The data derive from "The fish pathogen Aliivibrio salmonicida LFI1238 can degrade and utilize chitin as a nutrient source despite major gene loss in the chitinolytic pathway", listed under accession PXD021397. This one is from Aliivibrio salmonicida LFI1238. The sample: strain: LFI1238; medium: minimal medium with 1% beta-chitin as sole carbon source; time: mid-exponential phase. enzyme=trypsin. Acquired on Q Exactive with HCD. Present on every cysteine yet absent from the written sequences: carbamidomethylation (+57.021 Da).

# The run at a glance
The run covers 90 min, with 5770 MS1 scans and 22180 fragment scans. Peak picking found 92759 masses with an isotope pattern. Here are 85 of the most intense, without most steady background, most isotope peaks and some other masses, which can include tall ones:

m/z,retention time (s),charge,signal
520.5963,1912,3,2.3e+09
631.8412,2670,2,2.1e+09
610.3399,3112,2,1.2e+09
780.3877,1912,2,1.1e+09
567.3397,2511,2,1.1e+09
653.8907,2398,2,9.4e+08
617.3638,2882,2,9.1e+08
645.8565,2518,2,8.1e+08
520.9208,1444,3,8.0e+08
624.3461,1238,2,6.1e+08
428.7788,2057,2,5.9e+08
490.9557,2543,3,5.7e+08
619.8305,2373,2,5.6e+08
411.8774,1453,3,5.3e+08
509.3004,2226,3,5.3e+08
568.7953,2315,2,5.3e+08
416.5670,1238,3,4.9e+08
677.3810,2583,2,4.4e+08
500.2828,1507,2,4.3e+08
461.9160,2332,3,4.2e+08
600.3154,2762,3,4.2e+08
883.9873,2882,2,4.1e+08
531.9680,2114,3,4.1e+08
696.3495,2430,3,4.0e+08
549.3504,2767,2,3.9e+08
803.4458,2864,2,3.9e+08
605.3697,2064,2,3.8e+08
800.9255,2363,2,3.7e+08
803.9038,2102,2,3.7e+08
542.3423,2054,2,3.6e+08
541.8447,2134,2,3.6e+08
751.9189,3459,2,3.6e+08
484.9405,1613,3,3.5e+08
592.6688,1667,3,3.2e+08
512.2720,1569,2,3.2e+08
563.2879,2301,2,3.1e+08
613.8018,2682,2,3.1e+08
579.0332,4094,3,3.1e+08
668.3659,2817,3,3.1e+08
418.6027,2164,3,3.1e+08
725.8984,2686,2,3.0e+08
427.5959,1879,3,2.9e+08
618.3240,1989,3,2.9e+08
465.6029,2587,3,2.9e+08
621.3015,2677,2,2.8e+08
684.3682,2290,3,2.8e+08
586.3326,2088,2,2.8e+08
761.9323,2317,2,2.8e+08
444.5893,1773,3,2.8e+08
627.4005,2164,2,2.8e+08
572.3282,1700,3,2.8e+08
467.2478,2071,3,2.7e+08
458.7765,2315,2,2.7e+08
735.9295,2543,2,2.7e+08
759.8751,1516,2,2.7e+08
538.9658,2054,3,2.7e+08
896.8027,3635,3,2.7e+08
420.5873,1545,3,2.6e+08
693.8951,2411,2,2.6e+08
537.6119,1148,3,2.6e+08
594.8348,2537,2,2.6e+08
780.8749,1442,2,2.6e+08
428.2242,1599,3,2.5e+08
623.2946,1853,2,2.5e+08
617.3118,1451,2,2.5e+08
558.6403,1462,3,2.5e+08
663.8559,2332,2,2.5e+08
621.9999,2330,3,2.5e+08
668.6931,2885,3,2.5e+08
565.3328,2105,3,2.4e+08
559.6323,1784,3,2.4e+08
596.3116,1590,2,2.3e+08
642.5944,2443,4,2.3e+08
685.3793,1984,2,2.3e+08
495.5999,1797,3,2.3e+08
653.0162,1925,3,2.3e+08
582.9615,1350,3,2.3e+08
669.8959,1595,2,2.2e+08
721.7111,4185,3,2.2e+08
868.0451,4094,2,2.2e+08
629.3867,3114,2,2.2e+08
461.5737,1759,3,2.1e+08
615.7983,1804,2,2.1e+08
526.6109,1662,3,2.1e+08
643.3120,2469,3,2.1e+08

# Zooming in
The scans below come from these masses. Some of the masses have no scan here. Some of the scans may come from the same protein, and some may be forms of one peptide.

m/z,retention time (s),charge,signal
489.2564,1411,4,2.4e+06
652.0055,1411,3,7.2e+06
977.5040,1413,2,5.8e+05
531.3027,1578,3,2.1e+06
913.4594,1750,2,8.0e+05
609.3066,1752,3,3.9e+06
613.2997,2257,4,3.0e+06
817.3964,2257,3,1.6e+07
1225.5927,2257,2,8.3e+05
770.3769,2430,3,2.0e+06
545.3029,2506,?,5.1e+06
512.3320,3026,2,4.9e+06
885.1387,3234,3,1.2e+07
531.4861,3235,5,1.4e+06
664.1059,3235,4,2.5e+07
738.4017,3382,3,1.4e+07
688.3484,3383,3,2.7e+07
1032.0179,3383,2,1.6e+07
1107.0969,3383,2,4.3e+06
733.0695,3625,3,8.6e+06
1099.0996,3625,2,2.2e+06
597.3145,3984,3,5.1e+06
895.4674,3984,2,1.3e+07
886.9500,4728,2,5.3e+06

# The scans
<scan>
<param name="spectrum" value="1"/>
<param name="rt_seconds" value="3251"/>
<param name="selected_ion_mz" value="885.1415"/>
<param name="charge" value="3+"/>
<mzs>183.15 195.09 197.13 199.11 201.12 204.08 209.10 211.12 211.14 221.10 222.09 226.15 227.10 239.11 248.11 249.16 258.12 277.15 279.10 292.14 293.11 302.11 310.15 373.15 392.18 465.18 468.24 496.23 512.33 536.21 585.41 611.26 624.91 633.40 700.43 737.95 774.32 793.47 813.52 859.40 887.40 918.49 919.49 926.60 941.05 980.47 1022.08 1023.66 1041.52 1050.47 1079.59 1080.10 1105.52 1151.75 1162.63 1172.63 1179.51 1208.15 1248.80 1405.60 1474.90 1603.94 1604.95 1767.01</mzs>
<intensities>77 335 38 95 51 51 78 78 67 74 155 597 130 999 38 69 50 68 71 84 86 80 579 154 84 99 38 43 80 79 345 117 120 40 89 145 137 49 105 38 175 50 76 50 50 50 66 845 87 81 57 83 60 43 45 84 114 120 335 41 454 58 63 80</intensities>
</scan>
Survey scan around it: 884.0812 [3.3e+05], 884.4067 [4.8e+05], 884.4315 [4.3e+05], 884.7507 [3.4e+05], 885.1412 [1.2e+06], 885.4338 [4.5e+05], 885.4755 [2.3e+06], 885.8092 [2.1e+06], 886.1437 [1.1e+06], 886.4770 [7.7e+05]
Assigned peaks:
585.41 y5
700.43 y6 +D
813.52 y7 +L
926.60 y8 +L
1023.66 y9 +P
512.33 y9(2+)
1151.75 y10 +K
1248.80 y11 +P
624.91 y11(2+)
1474.90 y13 +PE
737.95 y13(2+)
1603.94 y14 +E
1767.01 y15 +Y
1022.08 y17(2+) +YI
1079.59 y18(2+) +D
1172.63 y19(2+) +W
1208.15 y20(2+) +A
239.11 b2 +TH
310.15 b3 +A
496.23 b4 +W
611.26 b5 +D
774.32 b6 +Y
887.40 b7 +I
1050.47 b8 +Y
1179.51 b9 +E
1405.60 b11 +PE
793.47 y14-H2O(2+)
221.10 b2-H2O
292.14 b3-H2O
211.12 a2
468.24 a4
859.40 a7
183.15 int. PL-CO
199.11 int. EP-CO
209.10 int. HA
211.14 int. PL
226.15 int. PK
227.10 int. EP
249.16 int. YI-CO
258.12 int. AW
277.15 int. YI
279.10 int. DY
293.11 int. YE
302.11 int. WD
373.15 int. AWD
392.18 int. DYI
465.18 int. WDY
536.21 int. AWDY
1080.10 y18(2+)+i
1604.95 y14+i
Candidate: THAWDYIYEPEPKPLLDALLIR
Estimated confidence: 99%
Other candidates: none in contention
From: ATP synthase gamma chain (atpG, B6EHG5)

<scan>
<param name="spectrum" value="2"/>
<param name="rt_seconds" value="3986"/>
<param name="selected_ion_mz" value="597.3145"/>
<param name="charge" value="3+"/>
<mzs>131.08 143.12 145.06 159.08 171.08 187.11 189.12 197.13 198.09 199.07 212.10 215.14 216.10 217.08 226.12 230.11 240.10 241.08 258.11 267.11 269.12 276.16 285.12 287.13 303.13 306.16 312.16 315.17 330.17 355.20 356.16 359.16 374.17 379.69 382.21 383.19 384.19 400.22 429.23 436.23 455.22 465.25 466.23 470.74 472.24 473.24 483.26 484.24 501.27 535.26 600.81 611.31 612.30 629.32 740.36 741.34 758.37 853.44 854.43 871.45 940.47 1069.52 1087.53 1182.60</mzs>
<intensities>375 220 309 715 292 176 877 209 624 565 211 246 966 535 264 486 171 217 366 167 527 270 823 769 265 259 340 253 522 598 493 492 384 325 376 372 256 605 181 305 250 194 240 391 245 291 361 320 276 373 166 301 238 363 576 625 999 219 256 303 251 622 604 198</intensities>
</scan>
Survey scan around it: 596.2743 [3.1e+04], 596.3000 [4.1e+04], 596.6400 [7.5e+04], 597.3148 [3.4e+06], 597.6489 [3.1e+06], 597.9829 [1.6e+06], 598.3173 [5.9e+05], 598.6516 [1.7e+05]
Assigned peaks:
189.12 y2 +AV
276.16 y3 +S
216.10 b2 +QS
287.13 b3 +A
400.22 b4 +I
501.27 b5 +T
629.32 b6 +Q
758.37 b7 +E
871.45 b8 +L
1087.53 b10 +SE
473.24 y6-H2O
198.09 b2-H2O
199.07 b2-NH3
269.12 b3-H2O
382.21 b4-H2O
383.19 b4-NH3
483.26 b5-H2O
484.24 b5-NH3
611.31 b6-H2O
612.30 b6-NH3
740.36 b7-H2O
741.34 b7-NH3
853.44 b8-H2O
854.43 b8-NH3
940.47 b9-H2O
1069.52 b10-H2O
1182.60 b11-H2O
131.08 int. SA-CO
145.06 int. SG
159.08 int. SA
187.11 int. VS
197.13 int. IT-H2O
212.10 int. TQ-H2O
215.14 int. IT
217.08 int. SE
230.11 int. TQ
240.10 int. QE-H2O
258.11 int. QE
303.13 int. SGAS
312.16 int. ELS-H2O
315.17 int. VSGA
330.17 int. ELS
359.16 int. TQE
429.23 int. SEIV
472.24 int. ITQE
Candidate: QSAITQELSEIVSGASAV
Estimated confidence: 90%
Other candidates: none in contention
From: ATP synthase gamma chain (atpG, B6EHG5)

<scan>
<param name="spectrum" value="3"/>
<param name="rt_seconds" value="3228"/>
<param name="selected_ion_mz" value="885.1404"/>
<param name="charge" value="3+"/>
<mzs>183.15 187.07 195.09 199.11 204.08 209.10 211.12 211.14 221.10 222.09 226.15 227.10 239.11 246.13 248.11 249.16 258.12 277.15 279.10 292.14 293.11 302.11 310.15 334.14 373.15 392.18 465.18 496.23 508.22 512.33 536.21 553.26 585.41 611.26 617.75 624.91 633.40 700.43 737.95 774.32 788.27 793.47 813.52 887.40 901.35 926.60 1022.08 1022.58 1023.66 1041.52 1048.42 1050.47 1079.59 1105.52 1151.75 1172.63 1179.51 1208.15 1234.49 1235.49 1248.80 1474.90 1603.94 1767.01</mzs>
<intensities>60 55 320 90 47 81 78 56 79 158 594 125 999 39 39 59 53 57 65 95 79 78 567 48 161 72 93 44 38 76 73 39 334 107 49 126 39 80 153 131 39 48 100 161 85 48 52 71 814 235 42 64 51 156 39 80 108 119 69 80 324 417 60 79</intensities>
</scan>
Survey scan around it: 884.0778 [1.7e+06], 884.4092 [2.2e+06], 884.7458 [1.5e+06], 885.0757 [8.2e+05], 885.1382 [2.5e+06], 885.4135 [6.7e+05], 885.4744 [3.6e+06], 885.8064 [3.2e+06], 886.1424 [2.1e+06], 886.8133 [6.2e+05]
The same precursor as scan 1 and at about the same time. Recurring here: that scan's y13, y13(2+), y14, y15, y17(2+), y18(2+), y19(2+) and y20(2+).
Assigned peaks:
585.41 y5
700.43 y6 +D
813.52 y7 +L
926.60 y8 +L
1023.66 y9 +P
512.33 y9(2+)
1151.75 y10 +K
1248.80 y11 +P
624.91 y11(2+)
1474.90 y13 +PE
737.95 y13(2+)
1603.94 y14 +E
1767.01 y15 +Y
1022.08 y17(2+) +YI
1079.59 y18(2+) +D
1172.63 y19(2+) +W
1208.15 y20(2+) +A
239.11 b2 +TH
310.15 b3 +A
496.23 b4 +W
611.26 b5 +D
774.32 b6 +Y
887.40 b7 +I
1050.47 b8 +Y
1179.51 b9 +E
793.47 y14-H2O(2+)
221.10 b2-H2O
292.14 b3-H2O
211.12 a2
183.15 int. PL-CO
187.07 int. DA
199.11 int. EP-CO
209.10 int. HA
211.14 int. PL
226.15 int. PK
227.10 int. EP
249.16 int. YI-CO
258.12 int. AW
277.15 int. YI
279.10 int. DY
293.11 int. YE
302.11 int. WD
373.15 int. AWD
392.18 int. DYI
465.18 int. WDY
536.21 int. AWDY
1022.58 y17(2+)+i
Candidate: THAWDYIYEPEPKPLLDALLIR
Estimated confidence: 99%
Other candidates: none in contention
From: ATP synthase gamma chain (atpG, B6EHG5)

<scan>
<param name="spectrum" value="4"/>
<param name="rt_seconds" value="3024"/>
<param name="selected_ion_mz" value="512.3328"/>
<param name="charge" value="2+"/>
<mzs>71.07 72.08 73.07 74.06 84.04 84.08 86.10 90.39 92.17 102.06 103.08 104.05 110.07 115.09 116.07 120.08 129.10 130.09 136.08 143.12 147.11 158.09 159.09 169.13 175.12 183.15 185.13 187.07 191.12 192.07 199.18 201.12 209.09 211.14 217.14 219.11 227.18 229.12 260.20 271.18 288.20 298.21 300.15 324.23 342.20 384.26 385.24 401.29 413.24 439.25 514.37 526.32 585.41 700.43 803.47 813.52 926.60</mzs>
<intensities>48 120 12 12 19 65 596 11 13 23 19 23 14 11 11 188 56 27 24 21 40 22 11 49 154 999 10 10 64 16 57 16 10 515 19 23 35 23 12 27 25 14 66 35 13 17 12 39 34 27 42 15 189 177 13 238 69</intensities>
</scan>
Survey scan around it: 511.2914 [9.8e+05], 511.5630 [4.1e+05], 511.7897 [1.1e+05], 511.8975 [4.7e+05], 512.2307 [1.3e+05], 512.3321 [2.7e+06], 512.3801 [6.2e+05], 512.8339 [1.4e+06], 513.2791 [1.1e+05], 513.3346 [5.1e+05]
Compared with scan 3, the neutral mass is about 1629.75 Da lighter. Recurring here: that scan's y5, y6, y7 and y8.
Assigned peaks:
175.12 y1 +R
288.20 y2 +I
401.29 y3 +L
514.37 y4 +L
585.41 y5 +A
700.43 y6 +D
813.52 y7 +L
926.60 y8 +L
211.14 b2 +PL
324.23 b3 +L
439.25 b4 +D
158.09 y1-NH3
271.18 y2-NH3
384.26 y3-NH3
183.15 a2
185.13 int. AL
187.07 int. DA
199.18 int. LL-CO
201.12 int. LD-CO
227.18 int. LL
229.12 int. LD
298.21 int. ALL
300.15 int. LDA
342.20 int. LLD
413.24 int. LLDA
86.10 immonium L/I
Candidate: PLLDALLIR
Estimated confidence: 99%
Other candidates: none in contention
From: ATP synthase gamma chain (atpG, B6EHG5)

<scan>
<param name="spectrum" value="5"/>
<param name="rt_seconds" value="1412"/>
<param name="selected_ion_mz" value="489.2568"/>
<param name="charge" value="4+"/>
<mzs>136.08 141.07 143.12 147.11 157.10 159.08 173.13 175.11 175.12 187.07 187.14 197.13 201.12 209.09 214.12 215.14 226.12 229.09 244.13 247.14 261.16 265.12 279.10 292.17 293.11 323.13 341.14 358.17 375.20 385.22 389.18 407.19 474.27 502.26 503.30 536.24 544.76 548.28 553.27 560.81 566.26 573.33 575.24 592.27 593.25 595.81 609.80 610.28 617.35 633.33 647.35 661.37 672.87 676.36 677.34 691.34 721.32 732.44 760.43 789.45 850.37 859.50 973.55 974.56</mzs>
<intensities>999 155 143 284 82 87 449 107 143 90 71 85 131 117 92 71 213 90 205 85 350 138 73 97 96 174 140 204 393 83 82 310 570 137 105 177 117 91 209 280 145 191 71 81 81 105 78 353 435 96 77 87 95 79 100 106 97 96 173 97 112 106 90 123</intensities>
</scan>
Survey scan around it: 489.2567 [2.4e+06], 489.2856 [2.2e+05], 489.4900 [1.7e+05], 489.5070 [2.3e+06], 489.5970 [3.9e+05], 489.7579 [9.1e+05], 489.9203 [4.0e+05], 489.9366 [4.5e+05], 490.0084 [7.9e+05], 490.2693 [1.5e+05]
Assigned peaks:
147.11 y1 +K
261.16 y2 +N
375.20 y3 +N
474.27 y4 +V
573.33 y5 +V
503.30 y8(2+) +RLY
560.81 y9(2+) +D
617.35 y10(2+) +L
292.17 b2 +KY
407.19 b3 +D
536.24 b4 +E
593.25 b5 +G
721.32 b6 +Q
553.27 b9(2+) +LDR
609.80 b10(2+) +L
691.34 b11(2+) +Y
244.13 y2-NH3
358.17 y3-NH3
672.87 y11-NH3(2+)
389.18 b3-H2O
575.24 b5-H2O
544.76 b9-NH3(2+)
159.08 int. EG-CO
187.07 int. EG
214.12 int. VN
229.09 int. NN
279.10 int. YD
385.22 int. LDR
548.28 int. DRLY
136.08 immonium Y
Candidate: KYDEGQLDRLYVVNNK
Estimated confidence: 99%
Other candidates: none in contention
From: ATP synthase gamma chain (atpG, B6EHG5)

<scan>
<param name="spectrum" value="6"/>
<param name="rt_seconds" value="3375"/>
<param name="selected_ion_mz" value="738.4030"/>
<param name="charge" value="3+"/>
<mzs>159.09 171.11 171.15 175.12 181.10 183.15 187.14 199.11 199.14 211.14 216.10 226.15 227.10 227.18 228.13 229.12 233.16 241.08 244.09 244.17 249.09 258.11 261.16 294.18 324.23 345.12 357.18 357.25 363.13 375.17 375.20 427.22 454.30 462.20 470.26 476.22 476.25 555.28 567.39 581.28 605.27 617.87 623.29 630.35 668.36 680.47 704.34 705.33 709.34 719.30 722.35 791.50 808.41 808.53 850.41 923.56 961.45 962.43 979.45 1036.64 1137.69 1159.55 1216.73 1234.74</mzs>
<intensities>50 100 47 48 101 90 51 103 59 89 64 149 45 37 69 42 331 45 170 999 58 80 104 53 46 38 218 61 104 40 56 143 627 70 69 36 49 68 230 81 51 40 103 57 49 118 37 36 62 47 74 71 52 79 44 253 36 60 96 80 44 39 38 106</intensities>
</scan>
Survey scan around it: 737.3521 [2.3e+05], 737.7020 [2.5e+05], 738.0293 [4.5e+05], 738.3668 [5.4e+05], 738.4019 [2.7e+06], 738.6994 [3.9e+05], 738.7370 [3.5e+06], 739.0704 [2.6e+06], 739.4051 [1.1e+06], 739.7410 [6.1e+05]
Assigned peaks:
244.17 y2 +PK
357.25 y3 +L
454.30 y4 +P
567.39 y5 +L
680.47 y6 +L
808.53 y7 +Q
923.56 y8 +D
1036.64 y9 +I
1137.69 y10 +T
1234.74 y11 +P
617.87 y11(2+)
261.16 b2 +FI
375.20 b3 +N
476.25 b4 +T
623.29 b5 +M(+15.99)
722.35 b6 +V
850.41 b7 +Q
979.45 b8 +E
226.15 y2-H2O
791.50 y7-NH3
1216.73 y11-H2O
605.27 b5-H2O
704.34 b6-H2O
705.33 b6-NH3
961.45 b8-H2O
962.43 b8-NH3
1159.55 b10-H2O
233.16 a2
171.11 int. PT-CO
181.10 int. PT-H2O
183.15 int. LP-CO
199.11 int. PT
211.14 int. LP
216.10 int. NT
227.10 int. EP
227.18 int. LL
228.13 int. IN
229.12 int. ID
244.09 int. DQ
249.09 int. TM(+15.99)
258.11 int. QE
324.23 int. LLP
345.12 int. NTM(+15.99)-H2O
357.18 int. VQE
363.13 int. NTM(+15.99)
375.17 int. M(+15.99)VQ
427.22 int. PTID
462.20 int. NTM(+15.99)V
470.26 int. IDQL
476.22 int. INTM(+15.99)
555.28 int. PTIDQ
668.36 int. PTIDQL
Candidate: FINTM(+15.99)VQEPTIDQLLPLPK
Estimated confidence: 99%
Other candidates: none in contention
From: ATP synthase gamma chain (atpG, B6EHG5)

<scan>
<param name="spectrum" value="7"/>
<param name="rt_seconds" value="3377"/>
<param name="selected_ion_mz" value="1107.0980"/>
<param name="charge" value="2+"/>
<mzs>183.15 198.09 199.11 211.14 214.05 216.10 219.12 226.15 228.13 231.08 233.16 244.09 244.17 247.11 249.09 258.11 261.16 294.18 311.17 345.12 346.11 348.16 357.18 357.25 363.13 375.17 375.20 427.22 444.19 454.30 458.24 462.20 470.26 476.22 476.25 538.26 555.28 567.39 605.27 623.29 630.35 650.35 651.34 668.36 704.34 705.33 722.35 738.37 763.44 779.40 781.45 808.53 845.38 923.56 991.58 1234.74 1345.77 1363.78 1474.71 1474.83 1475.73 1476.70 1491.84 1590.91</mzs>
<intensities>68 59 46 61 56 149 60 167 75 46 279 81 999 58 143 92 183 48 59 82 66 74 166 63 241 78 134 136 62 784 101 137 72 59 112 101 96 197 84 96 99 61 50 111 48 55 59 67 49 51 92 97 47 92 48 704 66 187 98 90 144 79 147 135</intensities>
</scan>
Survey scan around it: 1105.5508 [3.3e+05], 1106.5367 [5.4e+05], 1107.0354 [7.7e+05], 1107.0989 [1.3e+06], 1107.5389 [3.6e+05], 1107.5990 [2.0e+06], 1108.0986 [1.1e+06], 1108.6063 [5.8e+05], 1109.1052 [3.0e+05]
The same neutral mass as scan 6, in a different charge state and at about the same time. The peaks in common include that scan's b6, y2, y3, y4, y5, y7, y8 and y11.
Assigned peaks:
244.17 y2 +PK
357.25 y3 +L
454.30 y4 +P
567.39 y5 +L
808.53 y7 +QL
923.56 y8 +D
1234.74 y11 +PTI
1363.78 y12 +E
1491.84 y13 +Q
1590.91 y14 +V
261.16 b2 +FI
375.20 b3 +N
476.25 b4 +T
623.29 b5 +M(+15.99)
722.35 b6 +V
226.15 y2-H2O
1345.77 y12-H2O
1474.83 y13-NH3
458.24 b4-H2O
605.27 b5-H2O
704.34 b6-H2O
705.33 b6-NH3
233.16 a2
183.15 int. LP-CO
198.09 int. NT-H2O
199.11 int. PT
211.14 int. LP
216.10 int. NT
219.12 int. M(+15.99)V-CO
228.13 int. IN
231.08 int. TM(+15.99)-H2O
244.09 int. DQ
247.11 int. M(+15.99)V
249.09 int. TM(+15.99)
258.11 int. QE
345.12 int. NTM(+15.99)-H2O
348.16 int. TM(+15.99)V
357.18 int. VQE
363.13 int. NTM(+15.99)
375.17 int. M(+15.99)VQ
427.22 int. PTID
462.20 int. NTM(+15.99)V
470.26 int. IDQL
476.22 int. INTM(+15.99)
555.28 int. PTIDQ
668.36 int. PTIDQL
Candidate: FINTM(+15.99)VQEPTIDQLLPLPK
Estimated confidence: 99%
Other candidates: none in contention
From: ATP synthase gamma chain (atpG, B6EHG5)

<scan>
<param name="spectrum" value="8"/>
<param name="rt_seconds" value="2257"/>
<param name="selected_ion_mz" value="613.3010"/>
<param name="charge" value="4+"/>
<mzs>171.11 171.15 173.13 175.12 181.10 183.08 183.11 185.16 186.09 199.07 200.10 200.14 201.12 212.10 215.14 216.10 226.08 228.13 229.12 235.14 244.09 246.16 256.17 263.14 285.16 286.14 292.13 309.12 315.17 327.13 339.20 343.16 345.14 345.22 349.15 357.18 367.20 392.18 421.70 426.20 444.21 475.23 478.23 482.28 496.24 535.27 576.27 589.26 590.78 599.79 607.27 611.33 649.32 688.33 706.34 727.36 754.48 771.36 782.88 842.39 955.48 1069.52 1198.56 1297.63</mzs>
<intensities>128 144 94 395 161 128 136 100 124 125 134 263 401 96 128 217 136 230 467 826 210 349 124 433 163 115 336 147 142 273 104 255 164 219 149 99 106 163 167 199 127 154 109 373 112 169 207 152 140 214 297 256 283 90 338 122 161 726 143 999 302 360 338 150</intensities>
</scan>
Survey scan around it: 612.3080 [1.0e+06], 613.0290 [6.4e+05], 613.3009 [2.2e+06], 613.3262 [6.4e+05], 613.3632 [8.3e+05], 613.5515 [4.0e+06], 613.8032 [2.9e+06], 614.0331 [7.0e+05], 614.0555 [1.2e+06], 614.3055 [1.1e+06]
Assigned peaks:
175.12 y1 +R
246.16 y2 +A
345.22 y3 +V
482.28 y4 +H
611.33 y5 +E
771.36 y6 +C
842.39 y7 +A
421.70 y7(2+)
955.48 y8 +L
1069.52 y9 +N
535.27 y9(2+)
357.18 y9(3+)
1198.56 y10 +E
599.79 y10(2+)
1297.63 y11 +V
649.32 y11(2+)
727.36 y13(2+) +GV
263.14 b2 +YV
392.18 b3 +E
607.27 b5 +SQ
706.34 b6 +V
590.78 y10-H2O(2+)
782.88 y14-NH3(2+)
589.26 b5-H2O
688.33 b6-H2O
235.14 a2
171.11 int. VA
186.09 int. QG
200.14 int. QV-CO
201.12 int. VE-CO
216.10 int. SQ
226.08 int. EN-H2O
228.13 int. QV
229.12 int. VE
244.09 int. EN
256.17 int. GVV
285.16 int. QGV
292.13 int. YQ
315.17 int. SQV
327.13 int. ESQ-H2O
343.16 int. VEN
345.14 int. ESQ
349.15 int. YQG
444.21 int. VESQ
Candidate: YVESQVYQGVVENLACEHVAR
Estimated confidence: 99%
Other candidates: none in contention
From: ATP synthase gamma chain (atpG, B6EHG5)

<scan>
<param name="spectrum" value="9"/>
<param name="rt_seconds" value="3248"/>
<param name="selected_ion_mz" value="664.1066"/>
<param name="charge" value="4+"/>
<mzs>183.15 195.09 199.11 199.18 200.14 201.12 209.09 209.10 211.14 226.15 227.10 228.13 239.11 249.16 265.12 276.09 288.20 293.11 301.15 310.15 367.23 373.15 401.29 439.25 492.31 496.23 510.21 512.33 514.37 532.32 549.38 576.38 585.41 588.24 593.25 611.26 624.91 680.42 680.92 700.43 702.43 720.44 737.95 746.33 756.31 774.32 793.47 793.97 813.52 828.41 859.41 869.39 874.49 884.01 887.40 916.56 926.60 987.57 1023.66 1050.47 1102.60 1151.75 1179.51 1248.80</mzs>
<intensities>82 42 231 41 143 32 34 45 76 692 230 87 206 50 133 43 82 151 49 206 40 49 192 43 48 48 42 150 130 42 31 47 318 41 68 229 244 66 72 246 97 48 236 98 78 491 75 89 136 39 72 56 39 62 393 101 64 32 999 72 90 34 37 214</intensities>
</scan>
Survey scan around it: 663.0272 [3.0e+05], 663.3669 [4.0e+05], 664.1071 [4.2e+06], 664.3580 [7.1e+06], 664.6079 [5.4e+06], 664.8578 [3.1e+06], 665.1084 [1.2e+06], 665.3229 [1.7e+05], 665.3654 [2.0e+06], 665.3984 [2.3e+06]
The same neutral mass as scan 3, in a different charge state and at about the same time. Shared peaks include scan 3's y7, y8, y9, y9(2+), y10, y11, y11(2+) and y13(2+).
Assigned peaks:
288.20 y2 +IR
401.29 y3 +L
514.37 y4 +L
585.41 y5 +A
700.43 y6 +D
813.52 y7 +L
926.60 y8 +L
1023.66 y9 +P
512.33 y9(2+)
1151.75 y10 +K
576.38 y10(2+)
1248.80 y11 +P
624.91 y11(2+)
737.95 y13(2+) +PE
492.31 y13(3+)
884.01 y15(2+) +YE
239.11 b2 +TH
310.15 b3 +A
496.23 b4 +W
611.26 b5 +D
774.32 b6 +Y
887.40 b7 +I
1050.47 b8 +Y
1179.51 b9 +E
680.42 y12-H2O(2+)
793.47 y14-H2O(2+)
593.25 b5-H2O
756.31 b6-H2O
869.39 b7-H2O
746.33 a6
859.41 a7
183.15 int. PL-CO
199.11 int. EP-CO
209.09 int. EP-H2O
209.10 int. HA
211.14 int. PL
226.15 int. PK
227.10 int. EP
265.12 int. YE-CO
293.11 int. YE
373.15 int. AWD
439.25 int. PLLD
510.21 int. HAWD
549.38 int. PKPLL
680.92 y12-H2O(2+)+i
793.97 y14-H2O(2+)+i
Candidate: THAWDYIYEPEPKPLLDALLIR
Estimated confidence: 99%
Other candidates: none in contention
From: ATP synthase gamma chain (atpG, B6EHG5)

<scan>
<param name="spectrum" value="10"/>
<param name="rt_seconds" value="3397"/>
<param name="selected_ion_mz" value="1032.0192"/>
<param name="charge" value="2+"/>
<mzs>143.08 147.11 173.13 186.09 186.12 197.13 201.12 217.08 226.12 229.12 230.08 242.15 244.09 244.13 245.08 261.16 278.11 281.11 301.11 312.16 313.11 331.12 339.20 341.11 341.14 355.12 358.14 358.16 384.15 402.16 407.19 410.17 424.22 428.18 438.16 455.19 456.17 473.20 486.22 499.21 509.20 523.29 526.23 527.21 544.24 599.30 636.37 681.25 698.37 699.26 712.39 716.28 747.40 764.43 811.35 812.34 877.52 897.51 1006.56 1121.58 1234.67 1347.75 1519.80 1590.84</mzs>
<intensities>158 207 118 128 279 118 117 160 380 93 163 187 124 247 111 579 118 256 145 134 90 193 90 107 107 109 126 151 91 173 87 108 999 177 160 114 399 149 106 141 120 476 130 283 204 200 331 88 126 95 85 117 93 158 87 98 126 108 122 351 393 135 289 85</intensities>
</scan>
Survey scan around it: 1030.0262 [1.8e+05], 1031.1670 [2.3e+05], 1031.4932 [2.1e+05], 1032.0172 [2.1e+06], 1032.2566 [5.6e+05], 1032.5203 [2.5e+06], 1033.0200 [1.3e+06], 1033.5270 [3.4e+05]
Assigned peaks:
147.11 y1 +K
261.16 y2 +N
424.22 y3 +Y
523.29 y4 +V
636.37 y5 +L
764.43 y6 +Q
877.52 y7 +L
1006.56 y8 +E
1121.58 y9 +D
1234.67 y10 +I
1347.75 y11 +I
1519.80 y13 +GD
1590.84 y14 +A
143.08 b2 +AA
244.13 b3 +T
473.20 b5 +DN
544.24 b6 +A
716.28 b8 +GD
407.19 y3-NH3
747.40 y6-NH3
226.12 b3-H2O
341.14 b4-H2O
455.19 b5-H2O
456.17 b5-NH3
526.23 b6-H2O
527.21 b6-NH3
699.26 b8-NH3
811.35 b9-H2O
812.34 b9-NH3
186.09 int. NA
201.12 int. DI-CO
217.08 int. TD
229.12 int. DI
230.08 int. DN
242.15 int. LQ
244.09 int. AGD
245.08 int. DE
278.11 int. YN
301.11 int. DNA
313.11 int. TDN-H2O
331.12 int. TDN
358.14 int. DNAG
358.16 int. IDE
402.16 int. ATDN
486.22 int. DELQ
Candidate: AATDNAGDIIDELQLVYNK
Estimated confidence: 99%
Other candidates: none in contention
From: ATP synthase gamma chain (atpG, B6EHG5)

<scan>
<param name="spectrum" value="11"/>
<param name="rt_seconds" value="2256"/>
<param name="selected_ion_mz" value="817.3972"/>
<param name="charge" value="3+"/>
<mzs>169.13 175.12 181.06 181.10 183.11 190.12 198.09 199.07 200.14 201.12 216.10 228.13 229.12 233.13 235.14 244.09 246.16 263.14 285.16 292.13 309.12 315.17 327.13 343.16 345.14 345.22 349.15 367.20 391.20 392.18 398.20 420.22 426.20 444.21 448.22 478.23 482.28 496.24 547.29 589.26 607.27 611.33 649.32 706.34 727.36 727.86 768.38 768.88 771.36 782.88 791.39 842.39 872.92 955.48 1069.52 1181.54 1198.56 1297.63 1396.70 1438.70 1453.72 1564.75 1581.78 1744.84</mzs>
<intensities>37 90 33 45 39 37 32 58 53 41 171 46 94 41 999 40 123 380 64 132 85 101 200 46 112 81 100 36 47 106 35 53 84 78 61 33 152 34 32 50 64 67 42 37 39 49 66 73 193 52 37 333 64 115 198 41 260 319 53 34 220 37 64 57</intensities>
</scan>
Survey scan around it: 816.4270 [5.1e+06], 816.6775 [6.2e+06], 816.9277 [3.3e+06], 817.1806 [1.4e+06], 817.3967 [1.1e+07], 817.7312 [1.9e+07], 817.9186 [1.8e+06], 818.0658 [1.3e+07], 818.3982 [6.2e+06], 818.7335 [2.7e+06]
Same neutral mass as scan 8, at another charge and at about the same time. The peaks in common include scan 8's y6, y7, y8, y9, y10, y11, y11(2+) and y13(2+).
Assigned peaks:
175.12 y1 +R
246.16 y2 +A
345.22 y3 +V
482.28 y4 +H
611.33 y5 +E
771.36 y6 +C
842.39 y7 +A
955.48 y8 +L
1069.52 y9 +N
1198.56 y10 +E
1297.63 y11 +V
649.32 y11(2+)
1396.70 y12 +V
1453.72 y13 +G
727.36 y13(2+)
1581.78 y14 +Q
791.39 y14(2+)
1744.84 y15 +Y
872.92 y15(2+)
263.14 b2 +YV
392.18 b3 +E
607.27 b5 +SQ
706.34 b6 +V
233.13 y4-NH3(2+)
1181.54 y10-NH3
1564.75 y14-NH3
782.88 y14-NH3(2+)
589.26 b5-H2O
235.14 a2
198.09 int. SQ-H2O
200.14 int. QV-CO
201.12 int. VE-CO
216.10 int. SQ
228.13 int. QV
229.12 int. VE
244.09 int. EN
285.16 int. QGV
292.13 int. YQ
315.17 int. SQV
327.13 int. ESQ-H2O
343.16 int. VEN
345.14 int. ESQ
349.15 int. YQG
391.20 int. QVY
444.21 int. VESQ
448.22 int. VYQG
478.23 int. SQVY
727.86 y13(2+)+i
Candidate: YVESQVYQGVVENLACEHVAR
Estimated confidence: 99%
Other candidates: none in contention
From: ATP synthase gamma chain (atpG, B6EHG5)

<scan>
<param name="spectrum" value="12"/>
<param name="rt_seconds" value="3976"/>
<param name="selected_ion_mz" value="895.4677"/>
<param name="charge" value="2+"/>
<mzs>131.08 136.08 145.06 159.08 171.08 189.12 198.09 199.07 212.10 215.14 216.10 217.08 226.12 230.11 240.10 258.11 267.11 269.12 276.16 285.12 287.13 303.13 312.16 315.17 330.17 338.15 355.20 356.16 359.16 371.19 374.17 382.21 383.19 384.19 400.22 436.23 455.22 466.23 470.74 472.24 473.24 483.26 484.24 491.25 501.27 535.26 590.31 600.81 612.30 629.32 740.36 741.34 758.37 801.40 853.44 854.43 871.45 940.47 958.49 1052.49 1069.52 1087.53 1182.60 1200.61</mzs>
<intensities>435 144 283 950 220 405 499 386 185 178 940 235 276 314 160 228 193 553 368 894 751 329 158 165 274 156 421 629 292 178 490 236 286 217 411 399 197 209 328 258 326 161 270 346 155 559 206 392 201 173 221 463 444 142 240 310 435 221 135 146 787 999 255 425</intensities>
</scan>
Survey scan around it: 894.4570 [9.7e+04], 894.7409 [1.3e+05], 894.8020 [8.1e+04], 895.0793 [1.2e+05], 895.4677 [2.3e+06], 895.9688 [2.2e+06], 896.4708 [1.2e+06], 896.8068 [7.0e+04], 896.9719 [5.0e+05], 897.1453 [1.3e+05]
The same neutral mass as scan 2, at another charge and at about the same time. The peaks in common include that scan's b4, b5, b6, b7, b8, b10, y2 and y3.
Assigned peaks:
189.12 y2 +AV
276.16 y3 +S
491.25 y6 +SGA
590.31 y7 +V
216.10 b2 +QS
287.13 b3 +A
400.22 b4 +I
501.27 b5 +T
629.32 b6 +Q
758.37 b7 +E
871.45 b8 +L
958.49 b9 +S
1087.53 b10 +E
1200.61 b11 +I
473.24 y6-H2O
198.09 b2-H2O
199.07 b2-NH3
269.12 b3-H2O
382.21 b4-H2O
383.19 b4-NH3
483.26 b5-H2O
484.24 b5-NH3
612.30 b6-NH3
740.36 b7-H2O
741.34 b7-NH3
853.44 b8-H2O
854.43 b8-NH3
940.47 b9-H2O
1069.52 b10-H2O
1182.60 b11-H2O
131.08 int. SA-CO
145.06 int. SG
159.08 int. SA
212.10 int. TQ-H2O
215.14 int. IT
217.08 int. SE
230.11 int. TQ
240.10 int. QE-H2O
258.11 int. QE
303.13 int. SGAS
312.16 int. ELS-H2O
315.17 int. VSGA
330.17 int. ELS
359.16 int. TQE
371.19 int. QEL
472.24 int. ITQE
Candidate: QSAITQELSEIVSGASAV
Estimated confidence: 99%
Other candidates: none in contention
From: ATP synthase gamma chain (atpG, B6EHG5)

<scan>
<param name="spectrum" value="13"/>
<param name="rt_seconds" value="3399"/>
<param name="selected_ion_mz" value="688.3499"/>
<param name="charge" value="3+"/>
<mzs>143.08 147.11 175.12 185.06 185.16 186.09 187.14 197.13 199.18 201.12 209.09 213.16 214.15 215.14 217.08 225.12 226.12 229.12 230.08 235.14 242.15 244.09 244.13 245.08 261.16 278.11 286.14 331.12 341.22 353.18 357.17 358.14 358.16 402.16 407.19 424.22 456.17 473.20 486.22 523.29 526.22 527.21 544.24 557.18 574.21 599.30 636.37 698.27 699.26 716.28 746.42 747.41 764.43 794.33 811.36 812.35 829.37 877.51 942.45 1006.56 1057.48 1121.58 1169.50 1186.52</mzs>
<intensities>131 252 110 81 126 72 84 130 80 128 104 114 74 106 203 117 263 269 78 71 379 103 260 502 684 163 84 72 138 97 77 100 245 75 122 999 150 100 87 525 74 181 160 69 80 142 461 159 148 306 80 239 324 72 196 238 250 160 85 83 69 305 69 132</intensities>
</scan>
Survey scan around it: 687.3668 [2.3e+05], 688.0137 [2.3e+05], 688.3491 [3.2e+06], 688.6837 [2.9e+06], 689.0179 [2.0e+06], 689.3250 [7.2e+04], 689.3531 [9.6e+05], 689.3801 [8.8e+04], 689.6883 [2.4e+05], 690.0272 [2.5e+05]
Same neutral mass as scan 10, in a different charge state and at about the same time. Shared peaks include that scan's y2, y3, y4, y5, y6, y7, y8 and y9.
Assigned peaks:
147.11 y1 +K
261.16 y2 +N
424.22 y3 +Y
523.29 y4 +V
636.37 y5 +L
764.43 y6 +Q
877.51 y7 +L
1006.56 y8 +E
1121.58 y9 +D
143.08 b2 +AA
244.13 b3 +T
473.20 b5 +DN
544.24 b6 +A
716.28 b8 +GD
829.37 b9 +I
942.45 b10 +I
1057.48 b11 +D
1186.52 b12 +E
407.19 y3-NH3
747.41 y6-NH3
226.12 b3-H2O
456.17 b5-NH3
526.22 b6-H2O
527.21 b6-NH3
698.27 b8-H2O
699.26 b8-NH3
811.36 b9-H2O
812.35 b9-NH3
1169.50 b12-NH3
185.16 int. LV-CO
186.09 int. NA
201.12 int. DI-CO
213.16 int. LV
214.15 int. LQ-CO
217.08 int. TD
229.12 int. DI
230.08 int. DN
242.15 int. LQ
244.09 int. AGD
245.08 int. DE
278.11 int. YN
286.14 int. GDI
331.12 int. TDN
341.22 int. QLV
357.17 int. AGDI
358.14 int. DNAG
358.16 int. IDE
402.16 int. ATDN
486.22 int. DELQ
Candidate: AATDNAGDIIDELQLVYNK
Estimated confidence: 99%
Other candidates: none in contention
From: ATP synthase gamma chain (atpG, B6EHG5)

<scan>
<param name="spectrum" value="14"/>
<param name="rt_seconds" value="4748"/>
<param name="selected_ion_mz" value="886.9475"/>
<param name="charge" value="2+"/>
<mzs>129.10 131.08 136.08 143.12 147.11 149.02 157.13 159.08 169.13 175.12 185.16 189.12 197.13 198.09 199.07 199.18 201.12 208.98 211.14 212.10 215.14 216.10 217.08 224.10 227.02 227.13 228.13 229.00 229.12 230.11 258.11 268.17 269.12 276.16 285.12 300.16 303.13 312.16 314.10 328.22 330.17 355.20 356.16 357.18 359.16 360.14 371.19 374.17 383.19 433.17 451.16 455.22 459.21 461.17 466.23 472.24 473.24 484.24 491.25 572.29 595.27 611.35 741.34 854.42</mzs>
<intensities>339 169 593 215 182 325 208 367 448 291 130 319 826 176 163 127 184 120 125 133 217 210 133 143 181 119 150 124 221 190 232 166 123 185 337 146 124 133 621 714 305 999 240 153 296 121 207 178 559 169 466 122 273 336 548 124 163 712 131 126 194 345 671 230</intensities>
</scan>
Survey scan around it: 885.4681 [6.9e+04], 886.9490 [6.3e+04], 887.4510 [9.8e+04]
Compared with scan 12, this peptide measures about 17.04 Da lighter. Recurring here: that scan's y2, y3 and y6. Shifted by that mass: scan 12's b7 to 741.34, b8 to 854.42.
Assigned peaks:
189.12 y2 +AV
276.16 y3 +S
491.25 y6 +SGA
199.07 b2 +(-17.03)-QS
383.19 b4 +AI
484.24 b5 +T
741.34 b7 +QE
854.42 b8 +L
473.24 y6-H2O
466.23 b5-H2O
595.27 b6-NH3
355.20 a4
198.09 int. SGA-H2O
212.10 int. ASA-H2O
216.10 int. SGA
230.11 int. ASA
303.13 int. SGAS
312.16 int. ELS-H2O
330.17 int. ELS
359.16 int. TQE
371.19 int. QEL
472.24 int. ITQE
Candidate: (-17.03)-QSAITQELSEIVSGASAV
Estimated confidence: 90%
Other candidates: none in contention
From: ATP synthase gamma chain (atpG, B6EHG5)

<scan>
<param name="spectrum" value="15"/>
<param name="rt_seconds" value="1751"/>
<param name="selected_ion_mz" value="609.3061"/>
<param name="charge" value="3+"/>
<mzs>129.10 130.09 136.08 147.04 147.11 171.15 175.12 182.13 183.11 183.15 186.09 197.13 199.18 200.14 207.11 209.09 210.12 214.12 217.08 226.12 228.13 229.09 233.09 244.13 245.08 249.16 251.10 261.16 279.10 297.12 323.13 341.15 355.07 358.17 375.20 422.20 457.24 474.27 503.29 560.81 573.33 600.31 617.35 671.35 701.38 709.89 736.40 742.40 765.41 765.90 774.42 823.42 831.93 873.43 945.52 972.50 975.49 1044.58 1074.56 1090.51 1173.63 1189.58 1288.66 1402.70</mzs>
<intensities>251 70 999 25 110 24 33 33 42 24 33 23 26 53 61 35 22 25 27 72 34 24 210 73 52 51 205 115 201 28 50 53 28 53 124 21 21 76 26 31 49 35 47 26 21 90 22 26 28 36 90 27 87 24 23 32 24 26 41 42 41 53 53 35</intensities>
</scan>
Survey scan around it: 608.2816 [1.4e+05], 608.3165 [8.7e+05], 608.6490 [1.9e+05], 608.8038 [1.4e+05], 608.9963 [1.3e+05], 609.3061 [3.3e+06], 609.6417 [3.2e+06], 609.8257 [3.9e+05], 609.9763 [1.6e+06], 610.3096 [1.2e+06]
Compared with scan 5, the neutral mass is about 128.10 Da lighter. Recurring here: scan 5's y1, y2, y3, y4, y5, y8(2+), y9(2+) and y10(2+). Moved by the same mass: that scan's b3 to 279.10 (b2 here).
Assigned peaks:
147.11 y1 +K
261.16 y2 +N
375.20 y3 +N
474.27 y4 +V
573.33 y5 +V
736.40 y6 +Y
503.29 y8(2+) +RL
560.81 y9(2+) +D
617.35 y10(2+) +L
709.89 y12(2+) +GQ
774.42 y13(2+) +E
831.93 y14(2+) +D
279.10 b2 +YD
1090.51 b9
129.10 y1-H2O
130.09 y1-NH3
244.13 y2-NH3
358.17 y3-NH3
457.24 y4-NH3
701.38 y12-NH3(2+)
765.41 y13-H2O(2+)
765.90 y13-NH3(2+)
823.42 y14-NH3(2+)
251.10 a2
186.09 int. GQ
214.12 int. VN
217.08 int. DE-CO
229.09 int. NN
245.08 int. DE
136.08 immonium Y
Candidate: YDEGQLDRLYVVNNK
Estimated confidence: 99%
Other candidates: none in contention
From: ATP synthase gamma chain (atpG, B6EHG5)

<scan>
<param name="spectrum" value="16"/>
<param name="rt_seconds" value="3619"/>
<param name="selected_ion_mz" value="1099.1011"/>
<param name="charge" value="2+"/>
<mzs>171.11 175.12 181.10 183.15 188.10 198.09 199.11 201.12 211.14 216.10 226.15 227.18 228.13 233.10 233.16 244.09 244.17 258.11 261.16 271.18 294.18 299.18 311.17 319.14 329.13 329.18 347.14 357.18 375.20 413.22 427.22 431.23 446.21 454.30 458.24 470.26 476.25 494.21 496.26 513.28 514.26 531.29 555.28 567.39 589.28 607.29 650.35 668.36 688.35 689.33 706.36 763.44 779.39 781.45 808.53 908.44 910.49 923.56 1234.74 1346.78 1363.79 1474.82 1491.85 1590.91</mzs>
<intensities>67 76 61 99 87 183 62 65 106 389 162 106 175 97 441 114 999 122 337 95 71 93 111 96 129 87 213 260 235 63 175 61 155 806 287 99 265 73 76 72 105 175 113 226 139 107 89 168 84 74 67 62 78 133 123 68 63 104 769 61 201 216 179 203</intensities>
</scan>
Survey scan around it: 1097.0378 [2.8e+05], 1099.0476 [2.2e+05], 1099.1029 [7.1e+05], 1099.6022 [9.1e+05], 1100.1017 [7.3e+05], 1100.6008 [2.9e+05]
Against scan 7, this peptide measures about 15.99 Da lighter. The peaks in common include that scan's y4, y5, y7, y8, y11, y12, y13 and y14. Moved by the same mass: that scan's b5 to 607.29, b6 to 706.36.
Assigned peaks:
244.17 y2 +PK
454.30 y4 +PL
567.39 y5 +L
808.53 y7 +QL
923.56 y8 +D
1234.74 y11 +PTI
1363.79 y12 +E
1491.85 y13 +Q
1590.91 y14 +V
261.16 b2 +FI
375.20 b3 +N
476.25 b4 +T
607.29 b5 +M
706.36 b6 +V
226.15 y2-H2O
1474.82 y13-NH3
458.24 b4-H2O
589.28 b5-H2O
688.35 b6-H2O
689.33 b6-NH3
233.16 a2
171.11 int. PT-CO
181.10 int. PT-H2O
183.15 int. LP-CO
188.10 int. NT-CO
198.09 int. NT-H2O
199.11 int. PT
211.14 int. LP
216.10 int. NT
227.18 int. LL
228.13 int. IN
233.10 int. TM
244.09 int. DQ
258.11 int. QE
311.17 int. INT-H2O
329.13 int. NTM-H2O
329.18 int. INT
347.14 int. NTM
357.18 int. VQE
427.22 int. PTID
446.21 int. NTMV
470.26 int. IDQL
555.28 int. PTIDQ
668.36 int. PTIDQL
Candidate: FINTMVQEPTIDQLLPLPK
Estimated confidence: 99%
Other candidates: none in contention
From: ATP synthase gamma chain (atpG, B6EHG5)

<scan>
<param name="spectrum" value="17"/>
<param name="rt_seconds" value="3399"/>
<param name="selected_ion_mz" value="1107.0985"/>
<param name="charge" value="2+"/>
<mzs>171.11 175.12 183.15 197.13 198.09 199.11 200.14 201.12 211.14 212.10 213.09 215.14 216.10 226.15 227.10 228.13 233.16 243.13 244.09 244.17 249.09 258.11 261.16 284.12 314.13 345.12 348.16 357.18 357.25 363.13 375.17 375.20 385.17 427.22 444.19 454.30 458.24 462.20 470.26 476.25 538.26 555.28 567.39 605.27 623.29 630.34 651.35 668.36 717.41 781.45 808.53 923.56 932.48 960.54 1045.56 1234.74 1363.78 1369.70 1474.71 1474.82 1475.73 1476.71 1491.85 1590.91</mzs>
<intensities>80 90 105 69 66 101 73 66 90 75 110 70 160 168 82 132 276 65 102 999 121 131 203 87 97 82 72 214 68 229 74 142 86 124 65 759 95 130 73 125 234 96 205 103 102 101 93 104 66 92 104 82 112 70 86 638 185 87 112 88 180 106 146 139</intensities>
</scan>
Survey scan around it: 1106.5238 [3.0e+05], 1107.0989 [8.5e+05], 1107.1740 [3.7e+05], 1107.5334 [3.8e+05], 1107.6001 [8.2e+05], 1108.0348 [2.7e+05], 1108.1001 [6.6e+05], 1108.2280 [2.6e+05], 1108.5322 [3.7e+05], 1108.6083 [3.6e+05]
The same precursor as scan 7 and at about the same time. The peaks in common include scan 7's y4, y5, y7, y8, y11, y12, y13 and y14.
Assigned peaks:
244.17 y2 +PK
357.25 y3 +L
454.30 y4 +P
567.39 y5 +L
808.53 y7 +QL
923.56 y8 +D
1234.74 y11 +PTI
1363.78 y12 +E
1491.85 y13 +Q
1590.91 y14 +V
261.16 b2 +FI
375.20 b3 +N
476.25 b4 +T
623.29 b5 +M(+15.99)
226.15 y2-H2O
1474.82 y13-NH3
458.24 b4-H2O
605.27 b5-H2O
233.16 a2
171.11 int. PT-CO
183.15 int. LP-CO
197.13 int. TI-H2O
198.09 int. NT-H2O
199.11 int. PT
200.14 int. IN-CO
211.14 int. LP
215.14 int. TI
216.10 int. NT
227.10 int. EP
228.13 int. IN
244.09 int. DQ
249.09 int. TM(+15.99)
258.11 int. QE
345.12 int. NTM(+15.99)-H2O
348.16 int. TM(+15.99)V
357.18 int. VQE
363.13 int. NTM(+15.99)
375.17 int. M(+15.99)VQ
427.22 int. PTID
462.20 int. NTM(+15.99)V
470.26 int. IDQL
555.28 int. PTIDQ
668.36 int. PTIDQL
Candidate: FINTM(+15.99)VQEPTIDQLLPLPK
Estimated confidence: 99%
Other candidates: none in contention
From: ATP synthase gamma chain (atpG, B6EHG5)

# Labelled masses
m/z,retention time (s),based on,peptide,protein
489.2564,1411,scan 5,KYDEGQLDRLYVVNNK,atpG
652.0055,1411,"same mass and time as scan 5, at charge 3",KYDEGQLDRLYVVNNK,atpG
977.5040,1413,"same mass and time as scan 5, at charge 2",KYDEGQLDRLYVVNNK,atpG
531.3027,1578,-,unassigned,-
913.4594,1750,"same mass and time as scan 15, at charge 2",YDEGQLDRLYVVNNK,atpG
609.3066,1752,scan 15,YDEGQLDRLYVVNNK,atpG
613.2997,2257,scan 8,YVESQVYQGVVENLACEHVAR,atpG
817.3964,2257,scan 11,YVESQVYQGVVENLACEHVAR,atpG
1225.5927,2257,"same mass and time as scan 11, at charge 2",YVESQVYQGVVENLACEHVAR,atpG
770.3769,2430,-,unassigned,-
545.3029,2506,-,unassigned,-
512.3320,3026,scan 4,PLLDALLIR,atpG
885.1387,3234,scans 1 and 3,THAWDYIYEPEPKPLLDALLIR,atpG
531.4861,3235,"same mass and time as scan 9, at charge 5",THAWDYIYEPEPKPLLDALLIR,atpG
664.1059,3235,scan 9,THAWDYIYEPEPKPLLDALLIR,atpG
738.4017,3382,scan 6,FINTM(+15.99)VQEPTIDQLLPLPK,atpG
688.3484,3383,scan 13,AATDNAGDIIDELQLVYNK,atpG
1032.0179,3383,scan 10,AATDNAGDIIDELQLVYNK,atpG
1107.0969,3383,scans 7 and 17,FINTM(+15.99)VQEPTIDQLLPLPK,atpG
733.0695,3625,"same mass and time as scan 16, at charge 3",FINTMVQEPTIDQLLPLPK,atpG
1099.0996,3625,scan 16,FINTMVQEPTIDQLLPLPK,atpG
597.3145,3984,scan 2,QSAITQELSEIVSGASAV,atpG
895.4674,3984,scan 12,QSAITQELSEIVSGASAV,atpG
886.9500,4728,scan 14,(-17.03)-QSAITQELSEIVSGASAV,atpG

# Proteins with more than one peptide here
- Scans 1, 2, 3, 4, 5, 6, 7, 8, 9, 10, 11, 12, 13, 14, 15, 16 and 17: 8 peptides of ATP synthase gamma chain (atpG, B6EHG5). These scans cover residues 159-193, 202-244, 250-268 and 271-288 of its 288 residues.